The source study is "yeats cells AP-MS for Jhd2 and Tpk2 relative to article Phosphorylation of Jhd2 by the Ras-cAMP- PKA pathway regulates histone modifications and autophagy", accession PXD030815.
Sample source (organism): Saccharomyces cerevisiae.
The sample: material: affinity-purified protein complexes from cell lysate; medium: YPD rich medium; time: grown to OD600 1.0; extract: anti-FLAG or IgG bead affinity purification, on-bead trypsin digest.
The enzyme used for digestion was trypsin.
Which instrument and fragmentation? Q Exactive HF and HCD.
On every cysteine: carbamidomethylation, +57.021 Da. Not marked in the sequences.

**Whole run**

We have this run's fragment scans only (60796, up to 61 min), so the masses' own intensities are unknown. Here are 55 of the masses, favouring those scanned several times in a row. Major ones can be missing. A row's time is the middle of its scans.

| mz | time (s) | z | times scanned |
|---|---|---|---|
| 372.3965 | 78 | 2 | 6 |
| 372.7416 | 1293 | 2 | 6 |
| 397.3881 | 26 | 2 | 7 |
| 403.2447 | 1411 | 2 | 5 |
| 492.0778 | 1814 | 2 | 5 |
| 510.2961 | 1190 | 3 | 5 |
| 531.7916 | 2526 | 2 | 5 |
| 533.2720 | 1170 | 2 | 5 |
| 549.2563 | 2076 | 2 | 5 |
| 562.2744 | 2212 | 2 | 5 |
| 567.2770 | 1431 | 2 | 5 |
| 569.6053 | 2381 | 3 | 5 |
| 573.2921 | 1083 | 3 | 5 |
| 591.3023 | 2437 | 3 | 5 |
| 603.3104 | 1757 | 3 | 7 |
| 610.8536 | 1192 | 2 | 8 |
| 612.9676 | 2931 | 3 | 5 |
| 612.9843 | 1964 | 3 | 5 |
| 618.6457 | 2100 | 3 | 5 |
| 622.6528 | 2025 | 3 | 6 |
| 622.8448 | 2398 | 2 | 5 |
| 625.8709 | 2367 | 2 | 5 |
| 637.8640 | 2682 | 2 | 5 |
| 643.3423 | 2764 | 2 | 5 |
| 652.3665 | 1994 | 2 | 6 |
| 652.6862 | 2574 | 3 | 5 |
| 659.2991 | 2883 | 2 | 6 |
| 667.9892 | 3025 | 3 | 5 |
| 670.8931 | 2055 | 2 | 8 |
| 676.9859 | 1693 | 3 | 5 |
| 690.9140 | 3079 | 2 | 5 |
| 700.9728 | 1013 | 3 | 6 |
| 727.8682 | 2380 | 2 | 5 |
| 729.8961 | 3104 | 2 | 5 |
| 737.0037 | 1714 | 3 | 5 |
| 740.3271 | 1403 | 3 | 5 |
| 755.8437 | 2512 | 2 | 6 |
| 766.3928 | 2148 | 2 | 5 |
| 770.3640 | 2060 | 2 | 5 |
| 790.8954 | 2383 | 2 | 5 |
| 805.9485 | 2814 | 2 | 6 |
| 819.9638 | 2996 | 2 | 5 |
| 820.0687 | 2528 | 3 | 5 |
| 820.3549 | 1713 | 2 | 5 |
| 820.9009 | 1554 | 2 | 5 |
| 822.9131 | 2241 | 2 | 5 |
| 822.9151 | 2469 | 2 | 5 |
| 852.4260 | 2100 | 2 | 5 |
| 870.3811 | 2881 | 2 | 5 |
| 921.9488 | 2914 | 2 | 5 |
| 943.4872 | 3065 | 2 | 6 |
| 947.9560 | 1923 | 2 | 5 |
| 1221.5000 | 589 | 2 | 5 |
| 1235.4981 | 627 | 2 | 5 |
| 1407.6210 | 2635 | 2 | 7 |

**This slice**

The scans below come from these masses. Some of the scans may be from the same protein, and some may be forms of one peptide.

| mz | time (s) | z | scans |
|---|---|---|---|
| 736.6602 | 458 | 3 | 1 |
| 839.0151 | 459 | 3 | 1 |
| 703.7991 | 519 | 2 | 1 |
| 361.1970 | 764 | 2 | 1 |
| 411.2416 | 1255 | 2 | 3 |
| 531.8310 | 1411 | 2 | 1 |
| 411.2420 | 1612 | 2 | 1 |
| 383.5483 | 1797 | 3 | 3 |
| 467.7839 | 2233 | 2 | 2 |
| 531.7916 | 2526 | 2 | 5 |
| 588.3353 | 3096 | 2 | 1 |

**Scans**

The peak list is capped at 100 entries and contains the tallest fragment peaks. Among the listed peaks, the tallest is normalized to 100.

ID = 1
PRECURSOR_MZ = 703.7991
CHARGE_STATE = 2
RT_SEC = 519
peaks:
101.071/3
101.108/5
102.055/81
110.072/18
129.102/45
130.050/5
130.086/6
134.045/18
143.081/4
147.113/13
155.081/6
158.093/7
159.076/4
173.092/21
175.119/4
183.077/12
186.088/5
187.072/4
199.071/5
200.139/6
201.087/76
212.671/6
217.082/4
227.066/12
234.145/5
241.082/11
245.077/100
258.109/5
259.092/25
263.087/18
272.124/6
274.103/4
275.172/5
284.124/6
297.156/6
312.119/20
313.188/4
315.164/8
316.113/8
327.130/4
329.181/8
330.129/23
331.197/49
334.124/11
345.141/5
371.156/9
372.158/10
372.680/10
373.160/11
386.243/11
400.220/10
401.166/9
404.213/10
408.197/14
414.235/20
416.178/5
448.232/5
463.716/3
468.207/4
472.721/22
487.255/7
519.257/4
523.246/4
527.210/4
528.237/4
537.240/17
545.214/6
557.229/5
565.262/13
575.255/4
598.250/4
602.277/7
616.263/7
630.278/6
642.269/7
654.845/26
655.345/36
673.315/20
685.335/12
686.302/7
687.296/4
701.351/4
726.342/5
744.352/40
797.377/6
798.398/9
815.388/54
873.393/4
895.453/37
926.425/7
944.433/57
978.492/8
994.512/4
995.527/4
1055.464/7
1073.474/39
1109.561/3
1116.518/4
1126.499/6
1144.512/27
Fragment annotation: {"134.045": "y1", "263.087": "y2", "334.124": "y3", "200.139": "b2", "329.181": "b3", "400.220": "b4", "487.255": "b5", "673.315": "b7", "744.352": "b8", "372.680": "b8²⁺", "815.388": "b9", "408.197": "b9²⁺", "944.433": "b10", "472.721": "b10²⁺", "1073.474": "b11", "537.240": "b11²⁺", "1144.512": "b12", "245.077": "y2-H2O", "316.113": "y3-H2O", "726.342": "b8-H2O", "797.377": "b9-H2O", "926.425": "b10-H2O", "463.716": "b10-H2O²⁺", "1055.464": "b11-H2O", "528.237": "b11-H2O²⁺", "1126.499": "b12-H2O", "101.108": "a1", "1116.518": "a12", "258.109": "int GEA", "272.124": "int AEA", "274.103": "int SGE", "312.119": "int AEE-H2O", "330.129": "int AEE", "345.141": "int EASG", "401.166": "int EAAE", "102.055": "E immonium"}
Interpretation: KAEASGEAAEEAED - 0.99
Protein: Small ribosomal subunit protein uS4B (RPS9B, P05755)

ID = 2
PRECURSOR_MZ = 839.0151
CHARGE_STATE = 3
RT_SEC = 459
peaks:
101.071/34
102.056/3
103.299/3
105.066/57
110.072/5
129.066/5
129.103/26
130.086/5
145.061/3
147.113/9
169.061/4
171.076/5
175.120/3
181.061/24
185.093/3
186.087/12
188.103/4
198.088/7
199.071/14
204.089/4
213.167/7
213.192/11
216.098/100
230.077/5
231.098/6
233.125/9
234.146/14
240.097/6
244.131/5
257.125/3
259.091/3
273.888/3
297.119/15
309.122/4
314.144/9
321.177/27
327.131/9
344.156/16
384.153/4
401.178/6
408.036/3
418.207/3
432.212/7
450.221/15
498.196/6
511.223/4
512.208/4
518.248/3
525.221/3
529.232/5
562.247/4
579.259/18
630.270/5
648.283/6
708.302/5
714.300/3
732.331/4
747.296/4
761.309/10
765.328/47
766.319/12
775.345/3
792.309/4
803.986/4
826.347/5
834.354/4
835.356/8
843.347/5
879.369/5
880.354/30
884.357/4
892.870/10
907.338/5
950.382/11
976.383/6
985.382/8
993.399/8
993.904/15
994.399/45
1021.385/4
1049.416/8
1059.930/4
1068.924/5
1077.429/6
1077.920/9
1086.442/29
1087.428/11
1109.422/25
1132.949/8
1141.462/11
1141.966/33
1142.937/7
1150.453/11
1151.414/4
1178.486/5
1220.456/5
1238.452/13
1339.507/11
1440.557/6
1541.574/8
Fragment annotation: {"147.113": "y1", "234.146": "y2", "321.177": "y3", "450.221": "y4", "579.259": "y5", "708.302": "y6", "765.328": "y7", "880.354": "y8", "994.399": "y9", "1109.422": "y10", "1238.452": "y11", "1339.507": "y12", "1440.557": "y13", "835.356": "y15²⁺", "892.870": "y16²⁺", "950.382": "y17²⁺", "993.904": "y18²⁺", "1086.442": "y20²⁺", "1150.453": "y21²⁺", "216.098": "b2", "344.156": "b3", "401.178": "b4", "529.232": "b5", "761.309": "b14²⁺", "1141.462": "b21²⁺", "129.103": "y1-H2O", "130.086": "y1-NH3", "432.212": "y4-H2O", "976.383": "y9-H2O", "1220.456": "y11-H2O", "826.347": "y15-H2O²⁺", "884.357": "y16-NH3²⁺", "985.382": "y18-NH3²⁺", "1049.416": "y19-NH3²⁺", "1077.429": "y20-H2O²⁺", "1077.920": "y20-NH3²⁺", "1141.966": "y21-NH3²⁺", "198.088": "b2-H2O", "199.071": "b2-NH3", "327.131": "b3-NH3", "384.153": "b4-NH3", "511.223": "b5-H2O", "512.208": "b5-NH3", "630.270": "b12-H2O²⁺", "1132.949": "b21-NH3²⁺", "188.103": "a2", "186.087": "int QG", "230.077": "int DN", "231.098": "int TE", "244.131": "int DK", "257.125": "int QQ", "259.091": "int EE", "314.144": "int QQG", "101.071": "Q immonium", "102.056": "E immonium"}
Interpretation: SQQGQSDDKTTTEDNN(deam)GEEESSK - 0.90; alternatively SQQGQSDDKTTTEDN(deam)NGEEESSK - 0.05
Same sequence; the site is what is uncertain.
Protein: Mitochondrial intermembrane space import and assembly protein 40 (MIA40, P36046)

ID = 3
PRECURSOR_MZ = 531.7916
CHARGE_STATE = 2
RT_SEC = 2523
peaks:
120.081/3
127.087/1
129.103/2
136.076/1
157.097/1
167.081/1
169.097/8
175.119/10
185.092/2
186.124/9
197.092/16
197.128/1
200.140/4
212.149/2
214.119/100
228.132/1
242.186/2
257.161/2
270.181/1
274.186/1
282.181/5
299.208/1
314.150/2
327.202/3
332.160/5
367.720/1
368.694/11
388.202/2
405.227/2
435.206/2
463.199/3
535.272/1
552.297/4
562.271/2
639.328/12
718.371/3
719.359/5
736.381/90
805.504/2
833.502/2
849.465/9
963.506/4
Fragment annotation: {"175.119": "y1", "274.186": "y2", "405.227": "y3", "552.297": "y4", "639.328": "y5", "736.381": "y6", "368.694": "y6²⁺", "849.465": "y7", "963.506": "y8", "214.119": "b2", "327.202": "b3", "257.161": "y2-NH3", "388.202": "y3-NH3", "535.272": "y4-NH3", "718.371": "y6-H2O", "719.359": "y6-NH3", "197.092": "b2-NH3", "186.124": "a2", "299.208": "a3", "157.097": "int PS-CO", "167.081": "int PS-H2O", "185.092": "int PS", "200.140": "int NI-CO", "228.132": "int NI", "314.150": "int PSF-H2O", "332.160": "int PSF", "463.199": "int PSFM", "562.271": "int PSFMV", "120.081": "F immonium"}
Interpretation: VNIPSFMVR - 0.99
Protein: Small ribosomal subunit protein uS4B (RPS9B, P05755) (or a close relative)

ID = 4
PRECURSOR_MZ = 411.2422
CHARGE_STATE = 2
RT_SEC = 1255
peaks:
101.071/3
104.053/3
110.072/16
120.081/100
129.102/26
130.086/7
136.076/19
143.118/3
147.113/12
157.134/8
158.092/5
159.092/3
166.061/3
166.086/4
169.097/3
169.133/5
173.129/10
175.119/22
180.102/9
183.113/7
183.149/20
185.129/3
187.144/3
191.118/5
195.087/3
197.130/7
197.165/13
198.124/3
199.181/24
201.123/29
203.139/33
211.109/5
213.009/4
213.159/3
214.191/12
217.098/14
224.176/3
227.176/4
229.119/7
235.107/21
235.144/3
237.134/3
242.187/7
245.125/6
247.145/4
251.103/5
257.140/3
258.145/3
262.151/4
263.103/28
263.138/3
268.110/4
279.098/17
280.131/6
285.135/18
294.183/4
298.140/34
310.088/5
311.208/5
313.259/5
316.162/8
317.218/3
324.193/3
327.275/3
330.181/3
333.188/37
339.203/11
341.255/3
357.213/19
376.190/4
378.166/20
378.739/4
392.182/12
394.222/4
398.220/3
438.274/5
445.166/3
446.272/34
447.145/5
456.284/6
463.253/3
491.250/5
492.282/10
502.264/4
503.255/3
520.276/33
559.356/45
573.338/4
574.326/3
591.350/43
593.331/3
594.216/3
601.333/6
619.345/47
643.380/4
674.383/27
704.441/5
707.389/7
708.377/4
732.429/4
Fragment annotation: {"203.139": "y2", "242.187": "b2", "357.213": "b3", "520.276": "b4", "619.345": "b5", "732.429": "b6", "185.129": "y2-H2O", "224.176": "b2-H2O", "339.203": "b3-H2O", "502.264": "b4-H2O", "503.255": "b4-NH3", "601.333": "b5-H2O", "214.191": "a2", "492.282": "a4", "591.350": "a5", "136.076": "Y immonium"}
Interpretation: KLDYVLA - 0.95
Protein: Small ribosomal subunit protein uS4B (RPS9B, P05755) (or a close relative)

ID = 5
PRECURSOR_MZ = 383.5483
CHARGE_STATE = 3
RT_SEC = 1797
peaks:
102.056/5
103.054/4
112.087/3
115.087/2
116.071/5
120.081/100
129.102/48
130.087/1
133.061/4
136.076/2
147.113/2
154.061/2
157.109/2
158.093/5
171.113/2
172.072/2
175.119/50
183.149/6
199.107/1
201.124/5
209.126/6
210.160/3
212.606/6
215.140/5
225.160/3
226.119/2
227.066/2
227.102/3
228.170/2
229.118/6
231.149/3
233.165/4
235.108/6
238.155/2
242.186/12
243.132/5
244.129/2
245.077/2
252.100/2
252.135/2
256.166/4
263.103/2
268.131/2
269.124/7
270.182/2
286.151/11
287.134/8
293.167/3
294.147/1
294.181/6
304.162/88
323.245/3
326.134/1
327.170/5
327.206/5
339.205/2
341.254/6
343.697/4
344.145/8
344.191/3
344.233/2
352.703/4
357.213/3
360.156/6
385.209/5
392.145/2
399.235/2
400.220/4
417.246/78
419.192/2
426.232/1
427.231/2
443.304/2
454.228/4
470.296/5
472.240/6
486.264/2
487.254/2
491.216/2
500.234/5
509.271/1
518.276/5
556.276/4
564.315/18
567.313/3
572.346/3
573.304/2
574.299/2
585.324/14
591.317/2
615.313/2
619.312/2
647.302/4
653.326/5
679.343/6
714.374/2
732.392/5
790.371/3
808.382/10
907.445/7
Fragment annotation: {"175.119": "y1", "304.162": "y2", "417.246": "y3", "209.126": "y3²⁺", "564.315": "y4", "679.343": "y5", "808.382": "y6", "907.445": "y7", "454.228": "y7²⁺", "518.276": "y8²⁺", "242.186": "b2", "341.254": "b3", "470.296": "b4", "585.324": "b5", "293.167": "b5²⁺", "732.392": "b6", "157.109": "y1-H2O", "158.093": "y1-NH3", "286.151": "y2-H2O", "287.134": "y2-NH3", "399.235": "y3-H2O", "400.220": "y3-NH3", "790.371": "y6-H2O", "509.271": "y8-H2O²⁺", "225.160": "b2-NH3", "323.245": "b3-H2O", "567.313": "b5-H2O", "201.124": "int VE-CO", "215.140": "int LE-CO", "227.066": "int ED-H2O", "228.170": "int KV", "229.118": "int VE", "235.108": "int DF-CO", "243.132": "int LE", "245.077": "int ED", "263.103": "int DF", "326.134": "int VED-H2O", "339.205": "int KVE-H2O", "344.145": "int VED", "357.213": "int KVE", "392.145": "int EDF", "472.240": "int KVED", "491.216": "int VEDF", "102.056": "E immonium", "112.087": "R-NH3 immonium", "120.081": "F immonium"}
Interpretation: LKVEDFLER - 0.99
Protein: Small ribosomal subunit protein uS4B (RPS9B, P05755) (or a close relative)

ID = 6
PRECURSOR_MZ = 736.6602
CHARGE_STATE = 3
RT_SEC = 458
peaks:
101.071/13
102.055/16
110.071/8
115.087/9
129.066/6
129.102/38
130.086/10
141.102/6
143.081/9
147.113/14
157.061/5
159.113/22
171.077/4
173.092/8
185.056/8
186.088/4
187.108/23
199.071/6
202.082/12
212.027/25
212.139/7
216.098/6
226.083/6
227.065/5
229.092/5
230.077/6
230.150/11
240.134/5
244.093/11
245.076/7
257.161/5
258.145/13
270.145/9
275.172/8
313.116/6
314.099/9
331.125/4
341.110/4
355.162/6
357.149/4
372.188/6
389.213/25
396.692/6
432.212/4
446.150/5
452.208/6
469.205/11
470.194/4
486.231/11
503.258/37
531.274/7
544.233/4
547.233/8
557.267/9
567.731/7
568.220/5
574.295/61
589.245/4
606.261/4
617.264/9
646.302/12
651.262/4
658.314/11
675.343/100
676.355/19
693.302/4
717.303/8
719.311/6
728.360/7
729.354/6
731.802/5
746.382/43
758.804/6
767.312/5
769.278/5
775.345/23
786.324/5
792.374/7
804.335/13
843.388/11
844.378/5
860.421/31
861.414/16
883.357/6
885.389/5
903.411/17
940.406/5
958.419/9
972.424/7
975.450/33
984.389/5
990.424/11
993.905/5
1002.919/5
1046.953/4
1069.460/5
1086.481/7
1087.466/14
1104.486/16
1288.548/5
Fragment annotation: {"147.113": "y1", "275.172": "y2", "389.213": "y3", "503.258": "y4", "574.295": "y5", "675.343": "y6", "746.382": "y7", "860.421": "y8", "975.450": "y9", "187.108": "b2", "531.274": "b5", "646.302": "b6", "775.345": "b7", "903.411": "b8", "452.208": "b8²⁺", "990.424": "b9", "1104.486": "b10", "617.264": "b11²⁺", "731.802": "b13²⁺", "767.312": "b14²⁺", "129.102": "y1-H2O", "130.086": "y1-NH3", "257.161": "y2-H2O", "258.145": "y2-NH3", "372.188": "y3-NH3", "486.231": "y4-NH3", "557.267": "y5-NH3", "658.314": "y6-NH3", "728.360": "y7-H2O", "729.354": "y7-NH3", "843.388": "y8-NH3", "958.419": "y9-NH3", "1288.548": "y12-NH3", "1002.919": "y18-NH3²⁺", "270.145": "b3-H2O", "885.389": "b8-H2O", "972.424": "b9-H2O", "1086.481": "b10-H2O", "1087.466": "b10-NH3", "544.233": "b10-NH3²⁺", "758.804": "b14-NH3²⁺", "159.113": "a2", "173.092": "int AT", "186.088": "int NA", "202.082": "int SN", "212.139": "int TK-H2O", "216.098": "int QS", "226.083": "int NE-H2O", "227.065": "int DE-H2O", "229.092": "int NN", "230.077": "int DN", "230.150": "int TK", "244.093": "int NE", "245.076": "int DE", "313.116": "int SNE-H2O", "331.125": "int SNE", "357.149": "int NNQ", "432.212": "int STKD", "446.150": "int SNED", "101.071": "Q immonium", "102.055": "E immonium"}
Interpretation: VSTKDDEQSNEDNATANNQK - 0.99
Protein: Mitochondrial intermembrane space import and assembly protein 40 (MIA40, P36046)

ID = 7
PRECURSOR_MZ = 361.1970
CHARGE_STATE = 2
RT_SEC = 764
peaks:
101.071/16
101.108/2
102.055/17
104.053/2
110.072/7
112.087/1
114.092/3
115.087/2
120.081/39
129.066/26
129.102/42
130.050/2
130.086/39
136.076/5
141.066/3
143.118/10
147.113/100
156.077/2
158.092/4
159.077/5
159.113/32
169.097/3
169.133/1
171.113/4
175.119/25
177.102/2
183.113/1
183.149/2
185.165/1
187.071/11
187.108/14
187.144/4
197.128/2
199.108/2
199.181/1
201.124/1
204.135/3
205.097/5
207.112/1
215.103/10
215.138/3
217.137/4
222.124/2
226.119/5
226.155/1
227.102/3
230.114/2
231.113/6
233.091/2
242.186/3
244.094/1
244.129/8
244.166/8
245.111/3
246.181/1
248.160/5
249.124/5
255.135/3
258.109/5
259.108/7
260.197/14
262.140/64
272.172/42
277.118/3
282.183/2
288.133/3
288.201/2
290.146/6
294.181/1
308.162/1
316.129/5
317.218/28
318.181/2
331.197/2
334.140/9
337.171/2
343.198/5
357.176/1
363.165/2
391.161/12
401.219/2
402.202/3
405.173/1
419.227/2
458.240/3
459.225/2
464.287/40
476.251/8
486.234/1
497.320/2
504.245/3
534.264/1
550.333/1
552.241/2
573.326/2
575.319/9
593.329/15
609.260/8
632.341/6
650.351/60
Fragment annotation: {"147.113": "y1", "260.197": "y2", "317.218": "y3", "464.287": "y4", "593.329": "y5", "650.351": "y6", "129.066": "b2", "258.109": "b3", "405.173": "b4", "129.102": "y1-H2O", "130.086": "y1-NH3", "242.186": "y2-H2O", "575.319": "y5-H2O", "632.341": "y6-H2O", "101.071": "a2", "230.114": "a3", "143.118": "int GL-CO", "159.077": "int GE-CO", "171.113": "int GL", "177.102": "int FG-CO", "187.071": "int GE", "205.097": "int FG", "249.124": "int EF-CO", "259.108": "int EF-H2O", "277.118": "int EF", "316.129": "int GEF-H2O", "318.181": "int FGL", "334.140": "int GEF", "391.161": "int GEFG", "101.108": "K immonium", "102.055": "E immonium", "120.081": "F immonium"}
Interpretation: AGEFGLK - 0.99
Protein: Small ribosomal subunit protein uS4B (RPS9B, P05755) (or a close relative)

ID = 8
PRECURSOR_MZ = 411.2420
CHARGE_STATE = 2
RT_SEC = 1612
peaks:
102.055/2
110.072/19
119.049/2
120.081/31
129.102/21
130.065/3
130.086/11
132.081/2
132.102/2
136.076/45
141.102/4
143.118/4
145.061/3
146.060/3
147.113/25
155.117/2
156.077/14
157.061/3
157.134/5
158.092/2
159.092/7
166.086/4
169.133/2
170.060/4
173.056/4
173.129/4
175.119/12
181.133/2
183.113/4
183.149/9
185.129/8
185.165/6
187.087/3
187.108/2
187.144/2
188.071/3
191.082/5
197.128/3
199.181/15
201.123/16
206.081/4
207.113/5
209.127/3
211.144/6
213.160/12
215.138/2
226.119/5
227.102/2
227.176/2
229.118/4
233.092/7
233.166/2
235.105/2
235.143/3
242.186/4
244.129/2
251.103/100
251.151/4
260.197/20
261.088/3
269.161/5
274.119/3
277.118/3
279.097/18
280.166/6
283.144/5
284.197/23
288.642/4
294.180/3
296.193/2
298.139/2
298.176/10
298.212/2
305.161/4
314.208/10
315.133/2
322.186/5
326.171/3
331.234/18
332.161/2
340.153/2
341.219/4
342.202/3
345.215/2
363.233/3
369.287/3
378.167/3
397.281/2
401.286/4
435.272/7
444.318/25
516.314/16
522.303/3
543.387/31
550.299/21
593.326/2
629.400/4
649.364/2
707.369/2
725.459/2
Fragment annotation: {"147.113": "y1", "260.197": "y2", "331.234": "y3", "444.318": "y4", "543.387": "y5", "279.097": "b2", "378.167": "b3", "129.102": "y1-H2O", "130.086": "y1-NH3", "242.186": "y2-H2O", "314.208": "y3-NH3", "345.215": "y6-NH3²⁺", "261.088": "b2-H2O", "251.103": "a2", "157.134": "int LA-CO", "185.129": "int LA", "185.165": "int VL-CO", "213.160": "int VL", "284.197": "int VLA", "298.212": "int LAL", "397.281": "int VLAL", "136.076": "Y immonium"}
Interpretation: DYVLALK - 0.95
Protein: Small ribosomal subunit protein uS4B (RPS9B, P05755) (or a close relative)

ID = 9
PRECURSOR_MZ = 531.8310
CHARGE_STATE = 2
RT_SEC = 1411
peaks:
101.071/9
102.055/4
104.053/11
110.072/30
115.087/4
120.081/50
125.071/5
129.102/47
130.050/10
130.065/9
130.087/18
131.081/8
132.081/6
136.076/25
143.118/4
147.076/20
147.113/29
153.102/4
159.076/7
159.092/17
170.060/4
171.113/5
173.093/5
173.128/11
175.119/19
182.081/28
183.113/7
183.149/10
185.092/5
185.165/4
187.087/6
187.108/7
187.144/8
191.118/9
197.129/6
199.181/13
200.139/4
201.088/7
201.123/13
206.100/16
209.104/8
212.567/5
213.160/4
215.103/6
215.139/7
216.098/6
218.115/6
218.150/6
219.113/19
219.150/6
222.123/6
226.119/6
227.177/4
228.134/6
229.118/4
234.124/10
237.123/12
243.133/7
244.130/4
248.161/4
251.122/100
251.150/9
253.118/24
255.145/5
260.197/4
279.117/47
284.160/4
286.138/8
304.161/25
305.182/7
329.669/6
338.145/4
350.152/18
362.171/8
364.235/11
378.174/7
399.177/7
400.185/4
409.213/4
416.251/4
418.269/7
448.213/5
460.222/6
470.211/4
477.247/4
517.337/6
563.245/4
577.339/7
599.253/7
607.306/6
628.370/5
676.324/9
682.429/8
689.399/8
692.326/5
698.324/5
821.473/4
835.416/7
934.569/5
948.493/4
Fragment annotation: {"147.113": "y1", "260.197": "y2", "821.473": "y7", "934.569": "y8", "129.102": "y1-H2O", "130.087": "y1-NH3", "136.076": "Y immonium"}
Interpretation: KLDYVLALK - 0.90
Protein: Small ribosomal subunit protein uS4B (RPS9B, P05755) (or a close relative)

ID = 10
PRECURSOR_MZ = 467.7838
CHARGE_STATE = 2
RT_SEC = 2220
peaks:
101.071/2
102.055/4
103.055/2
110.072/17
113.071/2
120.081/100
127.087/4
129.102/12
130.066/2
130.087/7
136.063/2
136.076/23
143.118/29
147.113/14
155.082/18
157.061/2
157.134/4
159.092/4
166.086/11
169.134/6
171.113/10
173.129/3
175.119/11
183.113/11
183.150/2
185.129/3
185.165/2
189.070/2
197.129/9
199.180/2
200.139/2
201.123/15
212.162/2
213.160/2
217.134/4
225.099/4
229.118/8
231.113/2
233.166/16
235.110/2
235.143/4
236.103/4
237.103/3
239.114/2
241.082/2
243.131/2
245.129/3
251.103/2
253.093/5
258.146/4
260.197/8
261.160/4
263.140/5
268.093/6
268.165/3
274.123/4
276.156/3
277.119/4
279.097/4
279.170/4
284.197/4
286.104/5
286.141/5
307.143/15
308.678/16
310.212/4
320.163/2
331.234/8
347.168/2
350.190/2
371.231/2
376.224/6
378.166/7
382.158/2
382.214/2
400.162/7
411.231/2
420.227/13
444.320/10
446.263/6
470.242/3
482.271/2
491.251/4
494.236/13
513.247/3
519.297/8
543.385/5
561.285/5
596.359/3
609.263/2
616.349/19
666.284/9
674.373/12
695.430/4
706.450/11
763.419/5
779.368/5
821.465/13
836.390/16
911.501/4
Against scan 8, the neutral mass is about 113.08 Da heavier. Recurring here: that scan's y1, y2, y3, y4 and y5. Shifted by that mass: scan 8's b3 to 491.251 (b4 here).
Fragment annotation: {"147.113": "y1", "260.197": "y2", "331.234": "y3", "444.320": "y4", "543.385": "y5", "706.450": "y6", "229.118": "b2", "491.251": "b4", "129.102": "y1-H2O", "130.087": "y1-NH3", "201.123": "a2", "136.076": "Y immonium"}
Interpretation: LDYVLALK - 0.99
Protein: Small ribosomal subunit protein uS4B (RPS9B, P05755) (or a close relative)

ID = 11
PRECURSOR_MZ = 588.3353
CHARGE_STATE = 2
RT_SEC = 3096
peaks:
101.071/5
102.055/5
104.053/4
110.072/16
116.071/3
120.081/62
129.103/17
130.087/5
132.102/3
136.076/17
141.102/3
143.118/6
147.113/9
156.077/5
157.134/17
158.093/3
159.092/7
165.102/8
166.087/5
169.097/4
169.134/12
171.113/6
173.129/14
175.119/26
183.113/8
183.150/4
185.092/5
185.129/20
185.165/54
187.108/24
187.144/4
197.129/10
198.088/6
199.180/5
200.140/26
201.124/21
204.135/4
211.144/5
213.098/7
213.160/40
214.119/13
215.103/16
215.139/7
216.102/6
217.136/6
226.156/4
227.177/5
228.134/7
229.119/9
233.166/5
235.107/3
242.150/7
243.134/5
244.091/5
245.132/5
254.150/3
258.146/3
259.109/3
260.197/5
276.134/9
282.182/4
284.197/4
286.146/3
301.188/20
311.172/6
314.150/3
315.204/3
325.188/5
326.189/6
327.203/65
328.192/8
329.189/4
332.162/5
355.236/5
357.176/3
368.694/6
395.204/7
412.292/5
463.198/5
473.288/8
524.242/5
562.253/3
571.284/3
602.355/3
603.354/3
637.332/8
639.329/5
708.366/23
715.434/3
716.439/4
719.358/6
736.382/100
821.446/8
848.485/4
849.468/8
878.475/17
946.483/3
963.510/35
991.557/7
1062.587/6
Against scan 3, this peptide measures about 113.09 Da heavier. Recurring here: that scan's y1, y5, y6, y6²⁺, y7 and y8. Shifted by that mass: scan 3's b2 to 327.203 (b3 here).
Fragment annotation: {"175.119": "y1", "639.329": "y5", "736.382": "y6", "368.694": "y6²⁺", "849.468": "y7", "963.510": "y8", "1062.587": "y9", "213.160": "b2", "327.203": "b3", "158.093": "y1-NH3", "719.358": "y6-NH3", "946.483": "y8-NH3", "185.165": "a2", "314.150": "int PSF-H2O", "325.188": "int NIP", "332.162": "int PSF", "104.053": "M immonium", "120.081": "F immonium"}
Interpretation: IVNIPSFMVR - 0.99
Protein: Small ribosomal subunit protein uS4B (RPS9B, P05755) (or a close relative)

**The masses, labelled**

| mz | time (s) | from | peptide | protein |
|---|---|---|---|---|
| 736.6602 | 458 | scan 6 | VSTKDDEQSNEDNATANNQK | MIA40 |
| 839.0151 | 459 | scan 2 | SQQGQSDDKTTTEDNN(deam)GEEESSK (site uncertain) | MIA40 |
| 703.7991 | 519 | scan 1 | KAEASGEAAEEAED | RPS9B |
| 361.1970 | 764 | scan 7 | AGEFGLK | RPS9B (or a close relative) |
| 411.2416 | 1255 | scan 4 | KLDYVLA | RPS9B (or a close relative) |
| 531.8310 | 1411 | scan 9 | KLDYVLALK | RPS9B (or a close relative) |
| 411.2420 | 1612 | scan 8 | DYVLALK | RPS9B (or a close relative) |
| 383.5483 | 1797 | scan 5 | LKVEDFLER | RPS9B (or a close relative) |
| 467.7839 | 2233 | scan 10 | LDYVLALK | RPS9B (or a close relative) |
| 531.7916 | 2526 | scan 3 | VNIPSFMVR | RPS9B (or a close relative) |
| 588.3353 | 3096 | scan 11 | IVNIPSFMVR | RPS9B (or a close relative) |

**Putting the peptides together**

- Scans 1, 3, 4, 5, 7, 8, 9, 10 and 11: 9 peptides of Small ribosomal subunit protein uS4B (RPS9B, P05755). These scans cover residues 31-37, 92-107, 140-149 and 180-193 of its 195 residues. 8 of the peptides could also come from a close relative.
- Scans 2 and 6: 2 peptides of Mitochondrial intermembrane space import and assembly protein 40 (MIA40, P36046). These scans cover residues 162-181 and 219-241 of its 403 residues.